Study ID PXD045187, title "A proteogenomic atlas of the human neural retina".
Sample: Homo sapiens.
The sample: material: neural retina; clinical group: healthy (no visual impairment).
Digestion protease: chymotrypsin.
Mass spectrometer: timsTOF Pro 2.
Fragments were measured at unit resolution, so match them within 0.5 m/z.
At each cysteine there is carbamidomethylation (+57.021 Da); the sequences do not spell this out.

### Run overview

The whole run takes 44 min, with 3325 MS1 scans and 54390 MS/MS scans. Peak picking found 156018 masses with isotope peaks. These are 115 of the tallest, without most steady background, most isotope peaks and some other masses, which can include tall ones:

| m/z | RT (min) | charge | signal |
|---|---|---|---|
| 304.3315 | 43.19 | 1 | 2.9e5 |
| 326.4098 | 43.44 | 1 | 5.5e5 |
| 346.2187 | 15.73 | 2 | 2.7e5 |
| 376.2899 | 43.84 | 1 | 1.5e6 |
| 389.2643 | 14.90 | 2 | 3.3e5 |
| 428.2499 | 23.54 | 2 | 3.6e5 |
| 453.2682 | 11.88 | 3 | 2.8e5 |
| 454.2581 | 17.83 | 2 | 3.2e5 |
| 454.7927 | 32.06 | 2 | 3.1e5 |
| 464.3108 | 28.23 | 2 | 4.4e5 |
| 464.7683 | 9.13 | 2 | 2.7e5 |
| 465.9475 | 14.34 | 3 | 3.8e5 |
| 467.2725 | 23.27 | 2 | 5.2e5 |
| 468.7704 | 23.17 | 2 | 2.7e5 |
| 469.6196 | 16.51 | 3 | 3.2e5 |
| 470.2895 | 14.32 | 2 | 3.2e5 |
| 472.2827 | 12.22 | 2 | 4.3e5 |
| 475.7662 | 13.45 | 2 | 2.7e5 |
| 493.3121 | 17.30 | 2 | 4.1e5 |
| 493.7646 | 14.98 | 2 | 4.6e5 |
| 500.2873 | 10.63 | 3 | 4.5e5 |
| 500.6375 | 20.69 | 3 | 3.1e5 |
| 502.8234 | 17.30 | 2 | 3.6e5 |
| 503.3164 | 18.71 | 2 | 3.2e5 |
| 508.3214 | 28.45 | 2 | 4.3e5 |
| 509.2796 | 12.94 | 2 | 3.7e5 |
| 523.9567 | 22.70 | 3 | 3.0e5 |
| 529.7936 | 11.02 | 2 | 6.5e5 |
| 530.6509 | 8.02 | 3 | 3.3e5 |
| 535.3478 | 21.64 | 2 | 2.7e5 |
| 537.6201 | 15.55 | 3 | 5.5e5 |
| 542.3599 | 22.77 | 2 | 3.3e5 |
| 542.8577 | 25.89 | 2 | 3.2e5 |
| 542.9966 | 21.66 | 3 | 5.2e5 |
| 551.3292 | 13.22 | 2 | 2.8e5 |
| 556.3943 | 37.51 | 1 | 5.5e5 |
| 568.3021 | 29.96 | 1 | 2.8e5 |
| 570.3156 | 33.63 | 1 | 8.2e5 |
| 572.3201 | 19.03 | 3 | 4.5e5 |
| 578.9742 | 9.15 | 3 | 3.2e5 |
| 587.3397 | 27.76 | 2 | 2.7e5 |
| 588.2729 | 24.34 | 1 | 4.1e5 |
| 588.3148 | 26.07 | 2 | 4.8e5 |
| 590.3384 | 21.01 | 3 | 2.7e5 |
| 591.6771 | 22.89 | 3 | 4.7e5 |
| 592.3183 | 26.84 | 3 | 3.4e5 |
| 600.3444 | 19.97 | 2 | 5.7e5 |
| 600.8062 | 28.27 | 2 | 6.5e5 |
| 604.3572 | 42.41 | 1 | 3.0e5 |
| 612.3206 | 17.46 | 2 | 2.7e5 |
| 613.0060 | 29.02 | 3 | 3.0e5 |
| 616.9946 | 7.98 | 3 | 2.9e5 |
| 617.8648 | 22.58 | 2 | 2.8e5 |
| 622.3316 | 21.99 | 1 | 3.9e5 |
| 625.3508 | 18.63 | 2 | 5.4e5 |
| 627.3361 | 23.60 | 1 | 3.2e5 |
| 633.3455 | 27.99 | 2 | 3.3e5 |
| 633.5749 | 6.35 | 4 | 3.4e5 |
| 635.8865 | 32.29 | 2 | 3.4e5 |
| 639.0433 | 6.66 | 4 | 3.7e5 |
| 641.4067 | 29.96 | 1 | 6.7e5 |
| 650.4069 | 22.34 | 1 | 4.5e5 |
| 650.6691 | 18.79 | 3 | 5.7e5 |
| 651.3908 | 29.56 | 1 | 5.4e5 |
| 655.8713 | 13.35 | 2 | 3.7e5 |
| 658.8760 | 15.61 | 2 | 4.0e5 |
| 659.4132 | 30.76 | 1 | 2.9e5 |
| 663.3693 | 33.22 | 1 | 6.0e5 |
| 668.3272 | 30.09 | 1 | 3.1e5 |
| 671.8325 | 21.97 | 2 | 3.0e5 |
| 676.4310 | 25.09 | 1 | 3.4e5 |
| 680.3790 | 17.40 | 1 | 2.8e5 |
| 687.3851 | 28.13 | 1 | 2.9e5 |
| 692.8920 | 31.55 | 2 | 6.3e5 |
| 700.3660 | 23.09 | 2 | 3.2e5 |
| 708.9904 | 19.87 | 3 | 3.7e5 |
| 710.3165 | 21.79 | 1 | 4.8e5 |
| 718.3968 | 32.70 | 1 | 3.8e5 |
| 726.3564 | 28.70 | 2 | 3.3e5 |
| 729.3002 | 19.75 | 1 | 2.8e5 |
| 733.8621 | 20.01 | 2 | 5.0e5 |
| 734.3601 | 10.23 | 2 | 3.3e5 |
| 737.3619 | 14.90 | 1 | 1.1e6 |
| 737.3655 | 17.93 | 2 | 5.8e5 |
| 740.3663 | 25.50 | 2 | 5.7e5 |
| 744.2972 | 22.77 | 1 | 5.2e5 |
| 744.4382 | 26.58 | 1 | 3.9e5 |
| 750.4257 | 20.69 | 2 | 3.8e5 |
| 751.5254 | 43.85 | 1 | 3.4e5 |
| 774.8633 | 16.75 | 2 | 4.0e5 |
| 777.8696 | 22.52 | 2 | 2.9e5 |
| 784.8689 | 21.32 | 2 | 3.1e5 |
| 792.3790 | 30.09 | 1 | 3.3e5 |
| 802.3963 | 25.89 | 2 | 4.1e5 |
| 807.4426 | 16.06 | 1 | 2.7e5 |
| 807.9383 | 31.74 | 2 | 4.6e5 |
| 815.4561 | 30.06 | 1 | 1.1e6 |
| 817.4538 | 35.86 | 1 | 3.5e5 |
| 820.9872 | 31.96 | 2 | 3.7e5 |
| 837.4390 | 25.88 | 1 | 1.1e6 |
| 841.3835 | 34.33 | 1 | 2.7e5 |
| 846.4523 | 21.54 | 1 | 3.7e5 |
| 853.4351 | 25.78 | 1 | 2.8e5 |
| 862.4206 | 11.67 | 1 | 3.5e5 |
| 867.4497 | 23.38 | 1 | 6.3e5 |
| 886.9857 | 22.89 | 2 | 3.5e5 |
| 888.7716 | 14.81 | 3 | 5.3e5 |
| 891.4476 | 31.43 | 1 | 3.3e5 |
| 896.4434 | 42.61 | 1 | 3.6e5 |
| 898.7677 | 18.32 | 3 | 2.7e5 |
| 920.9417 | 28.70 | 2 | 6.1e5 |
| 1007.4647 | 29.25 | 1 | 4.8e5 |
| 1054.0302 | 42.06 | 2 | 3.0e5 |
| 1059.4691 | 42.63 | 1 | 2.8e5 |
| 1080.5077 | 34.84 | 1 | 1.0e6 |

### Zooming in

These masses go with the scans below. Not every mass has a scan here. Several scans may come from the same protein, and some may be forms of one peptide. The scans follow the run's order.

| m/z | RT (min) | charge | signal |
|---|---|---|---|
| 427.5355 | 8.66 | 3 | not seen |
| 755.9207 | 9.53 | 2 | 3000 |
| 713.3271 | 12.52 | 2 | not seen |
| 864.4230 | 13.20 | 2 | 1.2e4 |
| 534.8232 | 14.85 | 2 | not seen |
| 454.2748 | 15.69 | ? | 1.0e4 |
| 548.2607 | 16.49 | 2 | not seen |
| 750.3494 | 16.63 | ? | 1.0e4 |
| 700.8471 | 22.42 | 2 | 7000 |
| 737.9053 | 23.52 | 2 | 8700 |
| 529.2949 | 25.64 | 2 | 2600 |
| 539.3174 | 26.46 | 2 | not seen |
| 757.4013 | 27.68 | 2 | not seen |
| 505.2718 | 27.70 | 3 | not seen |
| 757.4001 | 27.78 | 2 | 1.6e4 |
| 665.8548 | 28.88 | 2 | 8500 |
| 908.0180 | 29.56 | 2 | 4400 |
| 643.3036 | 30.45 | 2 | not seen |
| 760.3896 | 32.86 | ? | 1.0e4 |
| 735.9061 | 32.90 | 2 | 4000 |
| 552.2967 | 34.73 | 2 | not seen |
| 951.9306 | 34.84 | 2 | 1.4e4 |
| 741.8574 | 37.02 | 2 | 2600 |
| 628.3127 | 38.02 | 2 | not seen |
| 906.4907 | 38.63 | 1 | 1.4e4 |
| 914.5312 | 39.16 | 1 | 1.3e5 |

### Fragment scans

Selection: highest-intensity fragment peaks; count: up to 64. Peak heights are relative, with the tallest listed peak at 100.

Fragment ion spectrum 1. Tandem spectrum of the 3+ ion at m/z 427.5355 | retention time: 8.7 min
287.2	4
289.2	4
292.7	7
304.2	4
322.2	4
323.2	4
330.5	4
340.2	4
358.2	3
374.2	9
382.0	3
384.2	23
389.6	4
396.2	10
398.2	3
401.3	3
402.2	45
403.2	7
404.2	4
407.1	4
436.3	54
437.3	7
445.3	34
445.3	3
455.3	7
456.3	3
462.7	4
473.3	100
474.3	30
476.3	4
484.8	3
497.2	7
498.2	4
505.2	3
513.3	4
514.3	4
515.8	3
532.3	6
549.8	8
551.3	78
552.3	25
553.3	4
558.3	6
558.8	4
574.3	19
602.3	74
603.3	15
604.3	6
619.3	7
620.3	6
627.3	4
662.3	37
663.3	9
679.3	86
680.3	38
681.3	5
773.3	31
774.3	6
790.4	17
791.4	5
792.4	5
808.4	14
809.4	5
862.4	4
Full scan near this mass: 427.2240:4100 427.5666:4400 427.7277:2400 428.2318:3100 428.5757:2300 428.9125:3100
Top hit: RGTSAEQDNRF (prob. 0.99)
Peak labels: 322.2: y2 +RF | 436.3: y3 +N | 551.3: y4 +D | 679.3: y5 +Q | 340.2: y5^2 | 808.4: y6 +E | 402.2: b4 | 473.3: b5 +A | 602.3: b6 +E | 558.3: b10^2 | 304.2: y2-18 | 790.4: y6-18 | 384.2: b4-18 | 455.3: b5-18 | 287.2: a3 | 374.2: a4 | 574.3: a6 | 403.2: b4 M+1 | 437.3: y3 M+1 | 474.3: b5 M+1 | 552.3: y4 M+1 | 603.3: b6 M+1 | 680.3: y5 M+1 | 809.4: y6 M+1

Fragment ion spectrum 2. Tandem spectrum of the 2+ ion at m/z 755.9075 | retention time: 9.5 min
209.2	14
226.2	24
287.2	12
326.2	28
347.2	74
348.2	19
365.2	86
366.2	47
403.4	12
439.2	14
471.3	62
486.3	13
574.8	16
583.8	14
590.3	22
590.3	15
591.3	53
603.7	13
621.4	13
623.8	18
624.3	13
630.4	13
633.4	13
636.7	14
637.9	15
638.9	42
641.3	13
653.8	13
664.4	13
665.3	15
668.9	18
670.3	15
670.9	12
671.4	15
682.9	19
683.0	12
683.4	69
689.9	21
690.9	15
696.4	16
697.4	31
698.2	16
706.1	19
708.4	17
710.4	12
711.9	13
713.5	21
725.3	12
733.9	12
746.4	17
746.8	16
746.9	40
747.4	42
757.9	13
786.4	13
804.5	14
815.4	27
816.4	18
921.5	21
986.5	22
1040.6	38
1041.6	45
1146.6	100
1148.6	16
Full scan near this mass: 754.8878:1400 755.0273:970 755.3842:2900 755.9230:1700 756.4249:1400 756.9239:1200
Top hit: HVQPQPQPKPQVQ (prob. 0.99)
Peak labels: 471.3: y4 | 696.4: y6 +PK | 921.5: y8 +PQ | 1146.6: y10 +PQ | 637.9: y11^2 +Q | 365.2: b3 +HVQ | 590.3: b5 +PQ | 815.4: b7 +PQ | 1040.6: b9 +PK | 347.2: b3-18 | 670.3: b6-17 | 209.2: a2 | 746.9: p-18^2 | 816.4: b7 M+1

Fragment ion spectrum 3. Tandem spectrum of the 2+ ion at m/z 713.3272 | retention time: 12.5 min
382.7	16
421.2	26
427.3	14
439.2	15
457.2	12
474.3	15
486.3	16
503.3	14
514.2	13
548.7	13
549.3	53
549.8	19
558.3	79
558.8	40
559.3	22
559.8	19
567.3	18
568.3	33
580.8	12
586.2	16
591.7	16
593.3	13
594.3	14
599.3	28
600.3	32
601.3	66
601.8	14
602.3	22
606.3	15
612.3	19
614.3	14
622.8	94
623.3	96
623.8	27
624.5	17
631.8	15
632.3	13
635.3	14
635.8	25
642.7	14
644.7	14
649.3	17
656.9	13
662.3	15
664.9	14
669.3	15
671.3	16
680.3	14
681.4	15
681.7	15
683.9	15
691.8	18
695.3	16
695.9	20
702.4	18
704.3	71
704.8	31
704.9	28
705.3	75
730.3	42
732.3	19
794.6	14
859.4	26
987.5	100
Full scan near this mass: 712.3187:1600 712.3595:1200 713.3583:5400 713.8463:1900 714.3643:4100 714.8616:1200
Top hit: RDLTDEEKQEY (prob. 0.99)
Peak labels: 439.2: y3 +QEY | 567.3: y4 +K | 635.3: y10^2 | 486.3: b4 | 601.3: b5 +D | 730.3: b6 +E | 859.4: b7 +E | 987.5: b8 +K | 558.3: b9^2 +Q | 622.8: b10^2 +E | 704.3: p-18^2

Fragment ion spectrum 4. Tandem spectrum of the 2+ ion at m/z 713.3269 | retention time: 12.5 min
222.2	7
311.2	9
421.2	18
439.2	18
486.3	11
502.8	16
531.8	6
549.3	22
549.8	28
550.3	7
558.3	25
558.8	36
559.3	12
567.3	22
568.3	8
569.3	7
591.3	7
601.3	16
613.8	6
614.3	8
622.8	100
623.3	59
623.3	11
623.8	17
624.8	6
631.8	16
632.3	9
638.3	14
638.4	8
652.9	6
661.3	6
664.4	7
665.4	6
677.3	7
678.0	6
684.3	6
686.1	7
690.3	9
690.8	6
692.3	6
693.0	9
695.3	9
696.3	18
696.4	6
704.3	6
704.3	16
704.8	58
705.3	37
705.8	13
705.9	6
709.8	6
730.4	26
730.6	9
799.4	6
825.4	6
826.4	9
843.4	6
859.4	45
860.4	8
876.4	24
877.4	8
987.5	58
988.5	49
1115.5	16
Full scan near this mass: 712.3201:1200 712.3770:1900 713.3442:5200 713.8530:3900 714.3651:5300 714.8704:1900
Same precursor as scan 3 and at about the same time. Recurring here: scan 3's b5, b6, b7, b8, b9^2, b10^2, y3 and y4.
Top hit: RDLTDEEKQEY (prob. 0.99)
Peak labels: 311.2: y2 +EY | 439.2: y3 +Q | 567.3: y4 +K | 696.3: y5 +E | 825.4: y6 +E | 486.3: b4 | 601.3: b5 +D | 730.4: b6 +E | 859.4: b7 +E | 987.5: b8 +K | 1115.5: b9 +Q | 558.3: b9^2 | 622.8: b10^2 +E | 421.2: y3-18 | 549.3: y4-18 | 704.3: p-18^2 | 568.3: y4 M+1 | 860.4: b7 M+1

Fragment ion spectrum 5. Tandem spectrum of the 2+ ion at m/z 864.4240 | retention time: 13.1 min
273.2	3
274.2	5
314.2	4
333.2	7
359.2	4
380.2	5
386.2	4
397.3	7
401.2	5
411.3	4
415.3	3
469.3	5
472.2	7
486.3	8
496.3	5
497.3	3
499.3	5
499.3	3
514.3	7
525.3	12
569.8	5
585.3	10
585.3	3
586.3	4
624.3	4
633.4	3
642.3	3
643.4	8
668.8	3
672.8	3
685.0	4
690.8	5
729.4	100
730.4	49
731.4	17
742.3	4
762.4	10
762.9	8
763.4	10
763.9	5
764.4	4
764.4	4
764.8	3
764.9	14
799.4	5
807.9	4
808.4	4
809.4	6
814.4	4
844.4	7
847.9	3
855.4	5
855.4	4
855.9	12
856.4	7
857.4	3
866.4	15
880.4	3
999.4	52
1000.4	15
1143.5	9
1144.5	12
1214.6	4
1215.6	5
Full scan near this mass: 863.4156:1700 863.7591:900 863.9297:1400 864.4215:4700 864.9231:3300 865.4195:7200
Top hit: LSGGAGAAGGGGADPGNKKW (prob. 0.99)
Peak labels: 333.2: y2 +KW | 729.4: y6 | 844.4: y7 +D | 1143.5: y12 | 1214.6: y13 +A | 643.4: y14^2 +A | 807.9: y19^2 | 386.2: b5 | 514.3: b7 +GA | 585.3: b8 +A | 642.3: b9 +G | 999.4: b14 | 762.4: b19^2 | 496.3: b7-18 | 624.3: b9-18 | 866.4: b13-18 | 415.3: a6 | 486.3: a7 | 855.4: p-18^2 | 730.4: y6 M+1 | 1000.4: b14 M+1

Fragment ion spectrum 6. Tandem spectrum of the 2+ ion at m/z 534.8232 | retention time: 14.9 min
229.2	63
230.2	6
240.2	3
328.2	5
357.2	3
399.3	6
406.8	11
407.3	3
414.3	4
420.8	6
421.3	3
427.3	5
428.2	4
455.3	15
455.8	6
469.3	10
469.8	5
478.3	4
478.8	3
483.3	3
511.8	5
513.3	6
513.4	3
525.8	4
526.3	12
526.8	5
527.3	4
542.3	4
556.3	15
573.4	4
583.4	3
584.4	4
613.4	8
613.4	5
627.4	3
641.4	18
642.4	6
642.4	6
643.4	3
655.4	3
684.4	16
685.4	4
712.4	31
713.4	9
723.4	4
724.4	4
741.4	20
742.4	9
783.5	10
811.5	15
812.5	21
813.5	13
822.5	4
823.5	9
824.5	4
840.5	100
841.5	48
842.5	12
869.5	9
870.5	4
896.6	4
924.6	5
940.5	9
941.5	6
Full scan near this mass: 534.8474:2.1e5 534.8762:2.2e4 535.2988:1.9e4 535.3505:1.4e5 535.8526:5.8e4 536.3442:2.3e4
Top hit: KAGAVEKGVPL (prob. 0.90)
Peak labels: 513.3: y5 | 812.5: y8 +AVE | 406.8: y8^2 | 869.5: y9 +G | 940.5: y10 +A | 427.3: b5 | 556.3: b6 +E | 684.4: b7 +K | 840.5: b9 +GV | 469.3: b10^2 +P | 240.2: b3-17 | 822.5: b9-18 | 823.5: b9-17 | 399.3: a5 | 229.2: y2 or a3 | 741.4: y7 or b8 | 525.8: p-18^2 | 685.4: b7 M+1 | 813.5: y8 M+1 | 824.5: b9-17 M+1 | 841.5: b9 M+1 | 870.5: y9 M+1 | 941.5: y10 M+1

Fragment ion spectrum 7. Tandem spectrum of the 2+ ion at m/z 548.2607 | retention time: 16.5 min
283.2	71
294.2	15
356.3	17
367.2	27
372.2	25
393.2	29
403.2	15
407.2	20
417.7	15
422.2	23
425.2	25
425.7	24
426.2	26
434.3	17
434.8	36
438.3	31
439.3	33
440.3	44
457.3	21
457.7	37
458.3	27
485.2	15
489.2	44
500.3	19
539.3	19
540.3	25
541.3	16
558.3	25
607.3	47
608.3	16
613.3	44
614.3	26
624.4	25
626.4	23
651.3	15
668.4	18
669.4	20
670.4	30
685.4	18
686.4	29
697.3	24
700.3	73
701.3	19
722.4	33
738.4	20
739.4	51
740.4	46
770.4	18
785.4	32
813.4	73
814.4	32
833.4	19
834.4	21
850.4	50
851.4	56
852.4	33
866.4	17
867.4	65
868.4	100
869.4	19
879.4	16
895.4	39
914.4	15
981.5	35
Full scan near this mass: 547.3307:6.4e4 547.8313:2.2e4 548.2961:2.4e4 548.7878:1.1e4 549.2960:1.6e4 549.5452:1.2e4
Top hit: AEKCPNLTY (prob. 0.85)
Peak labels: 283.2: y2 +TY | 607.3: y5 +PNL | 895.4: y7 +KC | 489.2: b4 | 700.3: b6 +PN | 813.4: b7 +L | 914.4: b8 +T | 457.7: b8^2 | 558.3: a5 | 539.3: p-18^2 | 608.3: y5 M+1 | 701.3: b6 M+1 | 814.4: b7 M+1

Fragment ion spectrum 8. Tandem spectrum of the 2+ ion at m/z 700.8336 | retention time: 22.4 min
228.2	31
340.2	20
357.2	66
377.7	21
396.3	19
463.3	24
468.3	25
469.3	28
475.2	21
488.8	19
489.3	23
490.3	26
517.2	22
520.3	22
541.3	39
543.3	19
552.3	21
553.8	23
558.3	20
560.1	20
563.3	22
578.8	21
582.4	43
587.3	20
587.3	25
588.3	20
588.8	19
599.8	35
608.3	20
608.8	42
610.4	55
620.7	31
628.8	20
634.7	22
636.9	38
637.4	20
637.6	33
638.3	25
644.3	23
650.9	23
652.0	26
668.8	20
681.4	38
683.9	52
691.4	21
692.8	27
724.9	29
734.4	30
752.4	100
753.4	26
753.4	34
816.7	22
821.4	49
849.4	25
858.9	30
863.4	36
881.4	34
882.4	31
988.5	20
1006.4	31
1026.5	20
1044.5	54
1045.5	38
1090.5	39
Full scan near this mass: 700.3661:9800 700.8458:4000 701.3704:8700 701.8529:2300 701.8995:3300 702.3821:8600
Top hit: LNEYEAEKIEY (prob. 0.99)
Peak labels: 552.3: y4 | 681.4: y5 +E | 752.4: y6 +A | 881.4: y7 +E | 1044.5: y8 +Y | 587.3: y9^2 +E | 644.3: y10^2 +N | 228.2: b2 +LN | 357.2: b3 +E | 520.3: b4 +Y | 849.4: b7 +EAE | 489.3: b8^2 +K | 1090.5: b9 +I | 610.4: b10^2 +E | 1026.5: y8-18 | 340.2: b3-17 | 753.4: y6 M+1 | 1045.5: y8 M+1

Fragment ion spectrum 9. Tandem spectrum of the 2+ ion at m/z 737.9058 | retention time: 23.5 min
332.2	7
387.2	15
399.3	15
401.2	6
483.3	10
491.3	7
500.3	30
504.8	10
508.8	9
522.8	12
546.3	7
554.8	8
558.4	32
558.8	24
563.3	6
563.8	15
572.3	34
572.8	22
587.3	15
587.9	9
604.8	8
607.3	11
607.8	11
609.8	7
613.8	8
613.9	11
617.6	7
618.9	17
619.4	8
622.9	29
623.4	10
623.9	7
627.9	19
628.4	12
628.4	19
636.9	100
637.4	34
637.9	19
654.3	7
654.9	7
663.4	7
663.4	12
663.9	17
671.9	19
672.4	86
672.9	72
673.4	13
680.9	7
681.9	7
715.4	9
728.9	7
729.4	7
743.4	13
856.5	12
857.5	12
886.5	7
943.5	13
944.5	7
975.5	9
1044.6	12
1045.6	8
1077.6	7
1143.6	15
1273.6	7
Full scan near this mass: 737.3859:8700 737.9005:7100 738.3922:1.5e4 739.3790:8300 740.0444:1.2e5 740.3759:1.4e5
Top hit: SGNKIKDLSTVEAL (prob. 0.98)
Peak labels: 332.2: y3 +EAL | 619.4: y6 +STV | 975.5: y9 +KDL | 387.2: b4 | 500.3: b5 +I | 628.4: b6 +K | 743.4: b7 +D | 856.5: b8 +L | 943.5: b9 +S | 1044.6: b10 +T | 522.8: b10^2 | 1143.6: b11 +V | 572.3: b11^2 | 636.9: b12^2 +E | 672.4: b13^2 +A | 483.3: b5-17 | 728.9: p-18^2 | 944.5: b9 M+1 | 1045.6: b10 M+1

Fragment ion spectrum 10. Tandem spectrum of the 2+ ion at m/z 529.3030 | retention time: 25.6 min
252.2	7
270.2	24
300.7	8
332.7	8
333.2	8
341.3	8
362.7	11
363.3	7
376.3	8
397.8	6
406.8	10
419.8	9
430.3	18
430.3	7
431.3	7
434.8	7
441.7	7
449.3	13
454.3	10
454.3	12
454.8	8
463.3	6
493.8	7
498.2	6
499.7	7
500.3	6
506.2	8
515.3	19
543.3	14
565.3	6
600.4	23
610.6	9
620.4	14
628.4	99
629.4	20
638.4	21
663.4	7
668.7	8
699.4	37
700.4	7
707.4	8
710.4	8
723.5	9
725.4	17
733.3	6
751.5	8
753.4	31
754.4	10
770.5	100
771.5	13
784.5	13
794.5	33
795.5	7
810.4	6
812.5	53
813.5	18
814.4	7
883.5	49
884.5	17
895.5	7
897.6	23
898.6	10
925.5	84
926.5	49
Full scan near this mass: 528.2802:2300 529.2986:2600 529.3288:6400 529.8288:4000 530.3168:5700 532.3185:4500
Top hit: SSLARLPSLN (prob. 0.99)
Peak labels: 333.2: y3 +SLN | 430.3: y4 +P | 543.3: y5 +L | 699.4: y6 +R | 770.5: y7 +A | 883.5: y8 +L | 515.3: b5 | 628.4: b6 +L | 725.4: b7 +P | 812.5: b8 +S | 406.8: b8^2 | 925.5: b9 +L | 753.4: y7-17 | 270.2: b3-18 | 498.2: b5-17 | 707.4: b7-18 | 794.5: b8-18 | 600.4: a6 | 784.5: a8 | 897.6: a9 | 341.3: b4-18 or y6-18^2 | 629.4: b6 M+1 | 700.4: y6 M+1 | 754.4: y7-17 M+1 | 771.5: y7 M+1 | 813.5: b8 M+1 | 884.5: y8 M+1 | 926.5: b9 M+1

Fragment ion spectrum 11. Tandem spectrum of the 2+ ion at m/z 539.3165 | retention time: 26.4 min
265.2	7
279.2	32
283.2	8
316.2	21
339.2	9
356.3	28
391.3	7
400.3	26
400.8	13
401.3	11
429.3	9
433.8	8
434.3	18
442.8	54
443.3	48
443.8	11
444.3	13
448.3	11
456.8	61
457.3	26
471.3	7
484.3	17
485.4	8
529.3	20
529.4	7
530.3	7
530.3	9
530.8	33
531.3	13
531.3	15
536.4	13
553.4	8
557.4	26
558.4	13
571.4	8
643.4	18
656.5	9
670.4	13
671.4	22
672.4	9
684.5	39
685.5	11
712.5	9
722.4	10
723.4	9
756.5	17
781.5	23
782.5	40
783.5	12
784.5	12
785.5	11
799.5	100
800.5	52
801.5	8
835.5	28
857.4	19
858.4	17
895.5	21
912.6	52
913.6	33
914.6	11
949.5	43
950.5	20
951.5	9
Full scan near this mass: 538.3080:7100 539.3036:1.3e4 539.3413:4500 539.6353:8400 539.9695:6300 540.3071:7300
Top hit: KNLKSLDLF (prob. 0.99)
Peak labels: 279.2: y2 +LF | 722.4: y6 | 835.5: y7 +L | 949.5: y8 +N | 356.3: b3 +KNL | 484.3: b4 +K | 571.4: b5 +S | 684.5: b6 +L | 799.5: b7 +D | 912.6: b8 +L | 456.8: b8^2 | 339.2: b3-17 | 553.4: b5-18 | 781.5: b7-18 | 782.5: b7-17 | 391.3: b7-18^2 | 895.5: b8-17 | 656.5: a6 | 685.5: b6 M+1 | 783.5: b7-17 M+1 | 800.5: b7 M+1 | 913.6: b8 M+1 | 950.5: y8 M+1

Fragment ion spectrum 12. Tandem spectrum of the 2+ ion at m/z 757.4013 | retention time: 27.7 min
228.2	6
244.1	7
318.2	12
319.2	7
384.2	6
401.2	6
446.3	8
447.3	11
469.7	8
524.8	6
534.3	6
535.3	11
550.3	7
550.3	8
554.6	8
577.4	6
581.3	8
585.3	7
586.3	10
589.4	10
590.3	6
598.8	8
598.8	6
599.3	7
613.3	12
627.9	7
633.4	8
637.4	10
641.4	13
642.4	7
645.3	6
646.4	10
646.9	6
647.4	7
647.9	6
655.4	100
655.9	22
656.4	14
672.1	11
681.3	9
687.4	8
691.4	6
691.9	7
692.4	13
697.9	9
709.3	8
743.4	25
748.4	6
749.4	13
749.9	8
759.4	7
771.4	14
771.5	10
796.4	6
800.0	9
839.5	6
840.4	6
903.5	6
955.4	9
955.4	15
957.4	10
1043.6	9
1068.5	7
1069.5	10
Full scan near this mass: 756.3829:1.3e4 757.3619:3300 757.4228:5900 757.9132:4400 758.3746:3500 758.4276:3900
Top hit: DQVKASNPDLKLW (prob. 0.99)
Peak labels: 318.2: y2 +LW | 446.3: y3 +K | 771.4: y6 +PDL | 1043.6: y9 +ASN | 586.3: y10^2 +K | 244.1: b2 +DQ | 743.4: b7 | 840.4: b8 +P | 955.4: b9 +D | 1068.5: b10 +L | 655.4: b12^2 +KL | 748.4: p-18^2

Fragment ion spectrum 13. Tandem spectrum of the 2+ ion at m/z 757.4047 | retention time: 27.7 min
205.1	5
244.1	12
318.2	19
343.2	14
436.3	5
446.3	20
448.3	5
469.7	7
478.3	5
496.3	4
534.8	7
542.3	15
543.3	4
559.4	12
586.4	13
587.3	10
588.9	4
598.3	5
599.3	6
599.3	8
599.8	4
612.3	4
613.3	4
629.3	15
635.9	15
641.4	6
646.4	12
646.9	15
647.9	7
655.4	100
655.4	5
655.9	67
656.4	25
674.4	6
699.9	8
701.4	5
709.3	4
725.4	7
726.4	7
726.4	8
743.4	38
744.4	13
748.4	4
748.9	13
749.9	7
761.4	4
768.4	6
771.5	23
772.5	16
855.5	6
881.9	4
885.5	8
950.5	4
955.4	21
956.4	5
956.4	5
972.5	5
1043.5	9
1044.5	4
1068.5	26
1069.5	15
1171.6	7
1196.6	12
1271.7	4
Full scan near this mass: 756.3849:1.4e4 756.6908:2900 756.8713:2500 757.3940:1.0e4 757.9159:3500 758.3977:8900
Same precursor as scan 12 and at about the same time. Shared peaks include scan 12's b9, b10, b12^2, y2, y3, y6, y9 and y10^2.
Top hit: DQVKASNPDLKLW (prob. 0.99)
Peak labels: 205.1: y1 +W | 318.2: y2 +L | 446.3: y3 +K | 559.4: y4 +L | 674.4: y5 +D | 771.5: y6 +P | 885.5: y7 +N | 972.5: y8 +S | 1043.5: y9 +A | 1171.6: y10 +K | 586.4: y10^2 | 635.9: y11^2 +V | 699.9: y12^2 +Q | 244.1: b2 +DQ | 343.2: b3 +V | 542.3: b5 +KA | 629.3: b6 +S | 743.4: b7 +N | 955.4: b9 +PD | 1068.5: b10 +L | 1196.6: b11 +K | 655.4: b12^2 +L | 612.3: b6-17 | 725.4: b7-18 | 726.4: b7-17 | 748.4: p-18^2 | 543.3: b5 M+1 | 744.4: b7 M+1 | 956.4: b9 M+1 | 1044.5: y9 M+1 | 1069.5: b10 M+1

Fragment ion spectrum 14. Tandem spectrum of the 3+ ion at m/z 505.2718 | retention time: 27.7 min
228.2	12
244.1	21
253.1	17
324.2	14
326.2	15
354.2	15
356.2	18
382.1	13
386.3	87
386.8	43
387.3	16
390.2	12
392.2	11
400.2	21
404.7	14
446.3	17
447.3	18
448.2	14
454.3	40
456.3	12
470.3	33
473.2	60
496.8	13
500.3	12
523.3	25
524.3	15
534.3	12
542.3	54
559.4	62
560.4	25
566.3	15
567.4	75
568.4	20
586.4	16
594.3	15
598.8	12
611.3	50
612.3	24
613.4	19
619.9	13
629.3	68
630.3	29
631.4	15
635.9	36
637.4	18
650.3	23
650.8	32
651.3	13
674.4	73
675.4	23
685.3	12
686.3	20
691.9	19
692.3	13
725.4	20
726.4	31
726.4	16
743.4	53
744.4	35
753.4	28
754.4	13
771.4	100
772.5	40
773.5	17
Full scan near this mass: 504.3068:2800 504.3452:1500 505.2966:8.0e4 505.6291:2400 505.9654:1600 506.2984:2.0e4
Same neutral mass as scan 13, at another charge and at about the same time. Shared peaks include that scan's b6, b7, y3, y4, y5, y6, y10^2 and y11^2.
Top hit: DQVKASNPDLKLW (prob. 0.99)
Peak labels: 446.3: y3 +KLW | 559.4: y4 +L | 674.4: y5 +D | 771.4: y6 +P | 386.3: y6^2 | 586.4: y10^2 | 635.9: y11^2 +V | 244.1: b2 +DQ | 542.3: b5 +VKA | 629.3: b6 +S | 743.4: b7 +N | 598.8: b11^2 | 454.3: b4-17 | 725.4: b7-18 | 560.4: y4 M+1 | 630.3: b6 M+1 | 675.4: y5 M+1 | 772.5: y6 M+1

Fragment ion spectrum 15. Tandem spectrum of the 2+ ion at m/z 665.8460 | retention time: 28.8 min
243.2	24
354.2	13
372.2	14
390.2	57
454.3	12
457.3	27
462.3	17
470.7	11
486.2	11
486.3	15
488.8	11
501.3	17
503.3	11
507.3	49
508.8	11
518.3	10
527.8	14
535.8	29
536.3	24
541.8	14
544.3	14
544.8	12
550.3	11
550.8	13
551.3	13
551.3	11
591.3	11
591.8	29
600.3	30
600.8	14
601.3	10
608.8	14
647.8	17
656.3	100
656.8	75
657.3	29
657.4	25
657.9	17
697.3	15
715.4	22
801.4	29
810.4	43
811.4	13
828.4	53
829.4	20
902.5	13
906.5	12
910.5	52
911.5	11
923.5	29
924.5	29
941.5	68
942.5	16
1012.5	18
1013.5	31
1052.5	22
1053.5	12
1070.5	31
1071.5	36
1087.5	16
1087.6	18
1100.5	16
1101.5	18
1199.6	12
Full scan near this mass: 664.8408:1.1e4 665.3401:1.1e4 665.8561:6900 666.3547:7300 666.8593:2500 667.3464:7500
Top hit: ENQNKTLIEEL (prob. 0.99)
Peak labels: 390.2: y3 +EEL | 503.3: y4 +I | 1087.6: y9 | 544.3: y9^2 | 486.3: b4 | 715.4: b6 +KT | 828.4: b7 +L | 941.5: b8 +I | 1070.5: b9 +E | 1199.6: b10 +E | 243.2: y2-18 | 354.2: b3-18 | 697.3: b6-18 | 810.4: b7-18 | 923.5: b8-18 | 1052.5: b9-18 | 372.2: b3 or y3-18 | 656.8: p-18^2 | 829.4: b7 M+1

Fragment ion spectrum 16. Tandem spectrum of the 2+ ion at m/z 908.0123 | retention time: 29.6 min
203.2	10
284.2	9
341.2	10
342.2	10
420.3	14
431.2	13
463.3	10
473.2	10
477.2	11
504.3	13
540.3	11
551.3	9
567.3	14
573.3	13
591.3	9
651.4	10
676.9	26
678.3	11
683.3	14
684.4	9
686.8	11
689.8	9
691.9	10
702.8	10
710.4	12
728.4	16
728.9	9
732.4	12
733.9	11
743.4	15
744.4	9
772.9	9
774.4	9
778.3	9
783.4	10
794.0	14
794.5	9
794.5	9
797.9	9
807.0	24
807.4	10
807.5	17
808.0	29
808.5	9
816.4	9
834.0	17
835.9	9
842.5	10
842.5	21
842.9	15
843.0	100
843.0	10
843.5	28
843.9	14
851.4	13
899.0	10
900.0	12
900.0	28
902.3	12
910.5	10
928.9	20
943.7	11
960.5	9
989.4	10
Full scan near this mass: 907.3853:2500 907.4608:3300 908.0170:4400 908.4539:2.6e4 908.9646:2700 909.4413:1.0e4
Top hit: LNLSGNKIKDLSTVEAL (prob. 0.98)
Peak labels: 203.2: y2 +AL | 431.2: y4 +VE | 732.4: y7 +LST | 341.2: b3 +LNL | 710.4: b7-17 | 899.0: p-18^2

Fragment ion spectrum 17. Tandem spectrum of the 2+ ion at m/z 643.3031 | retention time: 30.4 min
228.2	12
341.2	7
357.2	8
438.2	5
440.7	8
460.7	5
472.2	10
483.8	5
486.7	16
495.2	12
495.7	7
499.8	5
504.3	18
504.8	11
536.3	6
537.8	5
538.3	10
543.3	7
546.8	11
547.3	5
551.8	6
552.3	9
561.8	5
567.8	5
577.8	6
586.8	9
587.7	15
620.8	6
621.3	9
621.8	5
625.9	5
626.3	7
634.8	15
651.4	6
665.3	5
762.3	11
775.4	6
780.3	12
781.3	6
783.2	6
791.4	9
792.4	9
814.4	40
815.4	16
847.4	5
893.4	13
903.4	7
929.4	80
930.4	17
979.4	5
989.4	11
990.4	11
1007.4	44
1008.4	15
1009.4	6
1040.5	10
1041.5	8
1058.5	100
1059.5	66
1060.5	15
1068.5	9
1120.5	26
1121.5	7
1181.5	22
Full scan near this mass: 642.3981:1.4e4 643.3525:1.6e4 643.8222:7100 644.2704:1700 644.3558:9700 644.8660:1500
Top hit: NLEDYRESIF (prob. 0.99)
Peak labels: 495.2: y4 | 651.4: y5 +R | 814.4: y6 +Y | 929.4: y7 +D | 1058.5: y8 +E | 586.8: y9^2 +L | 228.2: b2 +NL | 357.2: b3 +E | 472.2: b4 +D | 791.4: b6 +YR | 460.7: b7^2 +E | 1007.4: b8 +S | 504.3: b8^2 | 1120.5: b9 +I | 1040.5: y8-18 | 903.4: b7-17 | 989.4: b8-18 | 979.4: a8 | 815.4: y6 M+1 | 930.4: y7 M+1 | 1008.4: b8 M+1 | 1059.5: y8 M+1 | 1121.5: b9 M+1

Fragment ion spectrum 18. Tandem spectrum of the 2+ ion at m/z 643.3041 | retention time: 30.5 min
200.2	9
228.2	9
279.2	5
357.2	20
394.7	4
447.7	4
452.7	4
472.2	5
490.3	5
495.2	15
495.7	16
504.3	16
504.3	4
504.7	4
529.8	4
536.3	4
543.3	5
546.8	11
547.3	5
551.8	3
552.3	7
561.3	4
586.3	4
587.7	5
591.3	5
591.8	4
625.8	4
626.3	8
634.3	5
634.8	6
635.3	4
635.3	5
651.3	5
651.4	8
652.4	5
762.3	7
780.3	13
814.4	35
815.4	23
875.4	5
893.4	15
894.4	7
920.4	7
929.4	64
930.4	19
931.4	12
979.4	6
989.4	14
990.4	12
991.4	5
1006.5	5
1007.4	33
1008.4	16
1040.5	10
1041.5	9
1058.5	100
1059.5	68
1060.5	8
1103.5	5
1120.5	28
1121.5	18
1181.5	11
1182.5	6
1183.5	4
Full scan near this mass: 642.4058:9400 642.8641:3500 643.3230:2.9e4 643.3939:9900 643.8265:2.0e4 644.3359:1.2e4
Same precursor as scan 17 and at about the same time. The peaks in common include that scan's b8^2, b9, y4, y5, y6, y7, y8 and y9^2.
Top hit: NLEDYRESIF (prob. 0.99)
Peak labels: 279.2: y2 +IF | 495.2: y4 +ES | 651.4: y5 +R | 814.4: y6 +Y | 929.4: y7 +D | 1058.5: y8 +E | 529.8: y8^2 | 586.3: y9^2 +L | 228.2: b2 +NL | 357.2: b3 +E | 472.2: b4 +D | 920.4: b7 +YRE | 1007.4: b8 +S | 504.3: b8^2 | 1120.5: b9 +I | 1040.5: y8-18 | 989.4: b8-18 | 1103.5: b9-17 | 200.2: a2 | 979.4: a8 | 815.4: y6 M+1 | 930.4: y7 M+1 | 1008.4: b8 M+1 | 1059.5: y8 M+1 | 1121.5: b9 M+1

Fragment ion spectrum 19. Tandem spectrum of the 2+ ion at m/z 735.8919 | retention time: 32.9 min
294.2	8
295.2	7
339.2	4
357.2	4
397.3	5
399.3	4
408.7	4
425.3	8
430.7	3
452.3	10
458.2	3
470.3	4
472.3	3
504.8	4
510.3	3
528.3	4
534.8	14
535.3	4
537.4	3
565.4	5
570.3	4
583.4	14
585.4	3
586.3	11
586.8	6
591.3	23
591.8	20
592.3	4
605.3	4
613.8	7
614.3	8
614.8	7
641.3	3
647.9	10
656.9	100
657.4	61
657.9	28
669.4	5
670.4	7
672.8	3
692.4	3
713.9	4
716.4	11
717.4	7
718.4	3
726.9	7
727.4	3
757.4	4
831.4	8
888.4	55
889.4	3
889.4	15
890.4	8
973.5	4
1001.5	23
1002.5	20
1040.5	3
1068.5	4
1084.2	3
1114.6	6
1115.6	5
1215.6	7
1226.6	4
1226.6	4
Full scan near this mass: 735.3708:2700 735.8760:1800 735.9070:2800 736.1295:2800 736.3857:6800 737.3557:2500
Top hit: SAPTLLGDERDAIL (prob. 0.99)
Peak labels: 716.4: y6 | 831.4: y7 +D | 888.4: y8 +G | 1001.5: y9 +L | 1114.6: y10 +L | 1215.6: y11 +T | 656.9: y12^2 +P | 692.4: y13^2 +A | 357.2: b4 | 470.3: b5 +L | 583.4: b6 +L | 1040.5: b10 | 1226.6: b12 +DA | 570.3: y5-17 | 647.9: y12-18^2 | 339.2: b4-18 | 452.3: b5-18 | 565.4: b6-18 | 726.9: p-18^2 | 717.4: y6 M+1 | 889.4: y8 M+1 | 1115.6: y10 M+1

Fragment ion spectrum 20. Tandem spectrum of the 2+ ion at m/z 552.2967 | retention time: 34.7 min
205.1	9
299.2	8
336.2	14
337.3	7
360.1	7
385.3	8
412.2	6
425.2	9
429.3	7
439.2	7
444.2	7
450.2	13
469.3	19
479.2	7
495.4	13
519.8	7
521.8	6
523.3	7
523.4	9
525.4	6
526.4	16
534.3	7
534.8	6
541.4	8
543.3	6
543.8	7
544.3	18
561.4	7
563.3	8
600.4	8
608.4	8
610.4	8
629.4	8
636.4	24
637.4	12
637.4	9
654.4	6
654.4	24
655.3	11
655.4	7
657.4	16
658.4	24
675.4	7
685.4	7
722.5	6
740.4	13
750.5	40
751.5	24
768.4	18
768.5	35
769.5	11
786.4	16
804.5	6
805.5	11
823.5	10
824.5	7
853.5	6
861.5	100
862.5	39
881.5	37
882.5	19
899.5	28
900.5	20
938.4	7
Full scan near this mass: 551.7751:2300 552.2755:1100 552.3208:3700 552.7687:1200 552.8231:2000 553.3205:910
Top hit: EIGKIIGGMW (prob. 0.99)
Peak labels: 205.1: y1 +W | 336.2: y2 +M | 450.2: y4 +GG | 563.3: y5 +I | 804.5: y7 +KI | 861.5: y8 +G | 541.4: b5 | 654.4: b6 +I | 768.5: b8 +GG | 899.5: b9 +M | 658.4: y6-18 | 786.4: y7-18 | 523.4: b5-18 | 636.4: b6-18 | 750.5: b8-18 | 881.5: b9-18 | 740.4: a8 | 543.3: p-18^2 | 655.3: b6 M+1 | 769.5: b8 M+1 | 862.5: y8 M+1 | 900.5: b9 M+1

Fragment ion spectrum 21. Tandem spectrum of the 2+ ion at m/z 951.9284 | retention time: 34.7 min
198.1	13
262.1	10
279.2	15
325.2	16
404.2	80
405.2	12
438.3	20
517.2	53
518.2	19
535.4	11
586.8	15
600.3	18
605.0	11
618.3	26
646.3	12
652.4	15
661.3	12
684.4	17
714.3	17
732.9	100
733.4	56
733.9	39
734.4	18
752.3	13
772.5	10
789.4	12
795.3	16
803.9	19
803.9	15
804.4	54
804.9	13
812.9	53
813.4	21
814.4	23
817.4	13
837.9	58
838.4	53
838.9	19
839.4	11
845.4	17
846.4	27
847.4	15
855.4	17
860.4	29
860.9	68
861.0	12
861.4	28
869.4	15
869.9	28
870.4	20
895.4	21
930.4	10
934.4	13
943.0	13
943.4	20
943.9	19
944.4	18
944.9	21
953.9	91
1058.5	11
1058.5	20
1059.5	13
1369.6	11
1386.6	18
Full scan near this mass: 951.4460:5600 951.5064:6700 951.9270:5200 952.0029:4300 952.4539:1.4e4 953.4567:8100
Against scan 18, this peptide measures about 617.25 Da heavier. Recurring here: that scan's y2, y6 and y8. Shifted by that mass, divided by the ion's charge: scan 18's b2 to 845.4 (b7 here), b8^2 to 812.9 (b13^2 here).
Top hit: NCEITNLEDYRESIF (prob. 0.98)
Peak labels: 279.2: y2 +IF | 814.4: y6 | 1058.5: y8 +ED | 1386.6: y11 +TNL | 404.2: b3 +NCE | 517.2: b4 +I | 618.3: b5 +T | 845.4: b7 +NL | 812.9: b13^2 | 869.4: b14^2 +I | 1369.6: y11-17 | 600.3: b5-18 | 714.3: b6-18 | 817.4: a7 | 943.0: p-18^2 | 405.2: b3 M+1 | 518.2: b4 M+1 | 1059.5: y8 M+1

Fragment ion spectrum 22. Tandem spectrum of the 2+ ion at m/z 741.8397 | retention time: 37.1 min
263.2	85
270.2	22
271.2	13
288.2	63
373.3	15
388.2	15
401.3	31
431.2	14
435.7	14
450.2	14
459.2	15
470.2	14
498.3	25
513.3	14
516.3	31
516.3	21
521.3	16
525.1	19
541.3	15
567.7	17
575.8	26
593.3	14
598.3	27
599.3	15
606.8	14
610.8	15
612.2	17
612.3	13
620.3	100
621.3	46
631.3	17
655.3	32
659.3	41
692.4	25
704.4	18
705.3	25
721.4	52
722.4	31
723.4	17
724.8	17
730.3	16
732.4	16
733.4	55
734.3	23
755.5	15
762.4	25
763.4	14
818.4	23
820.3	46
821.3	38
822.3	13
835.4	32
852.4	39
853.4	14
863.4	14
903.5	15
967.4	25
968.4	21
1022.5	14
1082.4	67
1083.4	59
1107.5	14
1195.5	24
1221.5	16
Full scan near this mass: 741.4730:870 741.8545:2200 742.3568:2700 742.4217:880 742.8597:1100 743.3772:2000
Top hit: SSLLDDMTKNDPF (prob. 0.99)
Peak labels: 263.2: y2 +PF | 620.3: y5 +KND | 721.4: y6 +T | 852.4: y7 +M | 967.4: y8 +D | 1082.4: y9 +D | 1195.5: y10 +L | 598.3: y10^2 | 288.2: b3 +SSL | 401.3: b4 +L | 516.3: b5 +D | 631.3: b6 +D | 762.4: b7 +M | 863.4: b8 +T | 659.3: b12^2 | 704.4: y6-17 | 270.2: b3-18 | 498.3: b5-18 | 373.3: a4 | 835.4: y7-17 or a8 | 621.3: y5 M+1 | 722.4: y6 M+1 | 763.4: b7 M+1 | 853.4: y7 M+1

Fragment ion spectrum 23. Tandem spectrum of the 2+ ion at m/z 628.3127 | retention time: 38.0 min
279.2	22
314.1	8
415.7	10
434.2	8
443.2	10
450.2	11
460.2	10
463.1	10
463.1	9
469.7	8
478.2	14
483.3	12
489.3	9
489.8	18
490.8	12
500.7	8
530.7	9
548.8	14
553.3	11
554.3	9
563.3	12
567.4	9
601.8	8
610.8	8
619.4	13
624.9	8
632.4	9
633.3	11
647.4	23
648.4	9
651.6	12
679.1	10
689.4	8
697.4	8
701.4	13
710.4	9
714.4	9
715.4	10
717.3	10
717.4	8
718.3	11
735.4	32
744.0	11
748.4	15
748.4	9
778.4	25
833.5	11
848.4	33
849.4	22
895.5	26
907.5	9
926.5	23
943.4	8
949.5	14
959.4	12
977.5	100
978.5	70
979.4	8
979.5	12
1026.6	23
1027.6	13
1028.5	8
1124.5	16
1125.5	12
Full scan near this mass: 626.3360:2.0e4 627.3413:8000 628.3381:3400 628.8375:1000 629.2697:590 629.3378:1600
Top hit: NDTFKELEFL (prob. 0.98)
Peak labels: 279.2: y2 +FL | 778.4: y6 | 1026.6: y8 +TF | 478.2: b4 | 735.4: b6 +KE | 848.4: b7 +L | 977.5: b8 +E | 1124.5: b9 +F | 632.4: y5-18 | 907.5: y7-18 | 314.1: b3-17 | 460.2: b4-18 | 717.3: b6-18 | 718.3: b6-17 | 959.4: b8-18 | 450.2: a4 | 619.4: p-18^2 | 849.4: b7 M+1 | 978.5: b8 M+1 | 1027.6: y8 M+1 | 1125.5: b9 M+1

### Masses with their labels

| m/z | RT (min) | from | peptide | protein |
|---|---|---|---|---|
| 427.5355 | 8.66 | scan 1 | RGTSAEQDNRF | SRRM1 |
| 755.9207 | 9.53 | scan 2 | HVQPQPQPKPQVQ | ZYX |
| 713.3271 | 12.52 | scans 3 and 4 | RDLTDEEKQEY | SMARCE1 |
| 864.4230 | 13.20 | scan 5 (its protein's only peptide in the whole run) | LSGGAGAAGGGGADPGNKKW | YY1 (rests on one peptide) |
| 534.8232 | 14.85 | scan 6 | KAGAVEKGVPL | - |
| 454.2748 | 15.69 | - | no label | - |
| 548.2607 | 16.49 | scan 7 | AEKCPNLTY | ANP32E |
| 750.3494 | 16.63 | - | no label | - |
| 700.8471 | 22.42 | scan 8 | LNEYEAEKIEY | SMARCE1 |
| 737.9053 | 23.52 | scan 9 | SGNKIKDLSTVEAL | ANP32E |
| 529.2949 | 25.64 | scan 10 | SSLARLPSLN | ANP32E |
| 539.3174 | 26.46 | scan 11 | KNLKSLDLF | ANP32E |
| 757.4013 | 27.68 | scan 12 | DQVKASNPDLKLW | SMARCE1 |
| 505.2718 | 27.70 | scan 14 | DQVKASNPDLKLW | SMARCE1 |
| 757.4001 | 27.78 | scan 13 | DQVKASNPDLKLW | SMARCE1 |
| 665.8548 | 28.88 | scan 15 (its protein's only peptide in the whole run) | ENQNKTLIEEL | CREB1 (or a close relative) (rests on one peptide) |
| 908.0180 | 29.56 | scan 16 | LNLSGNKIKDLSTVEAL | ANP32E |
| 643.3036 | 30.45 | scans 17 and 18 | NLEDYRESIF | ANP32E |
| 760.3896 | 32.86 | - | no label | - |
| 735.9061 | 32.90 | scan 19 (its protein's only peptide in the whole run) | SAPTLLGDERDAIL | NUP54 (rests on one peptide) |
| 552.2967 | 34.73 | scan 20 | EIGKIIGGMW | SMARCE1 |
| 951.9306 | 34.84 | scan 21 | NCEITNLEDYRESIF | ANP32E |
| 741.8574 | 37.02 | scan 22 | SSLLDDMTKNDPF | ZYX |
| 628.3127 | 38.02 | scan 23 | NDTFKELEFL | ANP32E |
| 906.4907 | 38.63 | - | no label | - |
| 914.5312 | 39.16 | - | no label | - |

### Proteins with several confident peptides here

- Scans 2 and 22: 2 peptides of Zyxin (ZYX, Q15942). These scans cover residues 152-164 and 223-235 of its 572 residues.
- Scans 3, 4, 8, 12, 13, 14 and 20: 4 peptides of SWI/SNF-related matrix-associated actin-dependent regulator of chromatin subfamily E member 1 (SMARCE1, Q969G3). These scans cover residues 82-126 of its 411 residues.
- Scans 7, 9, 10, 11, 16, 17, 18, 21 and 23: 8 peptides of Acidic leucine-rich nuclear phosphoprotein 32 family member E (ANP32E, Q9BTT0). These scans cover residues 38-47, 55-64, 84-109 and 113-136 of its 268 residues.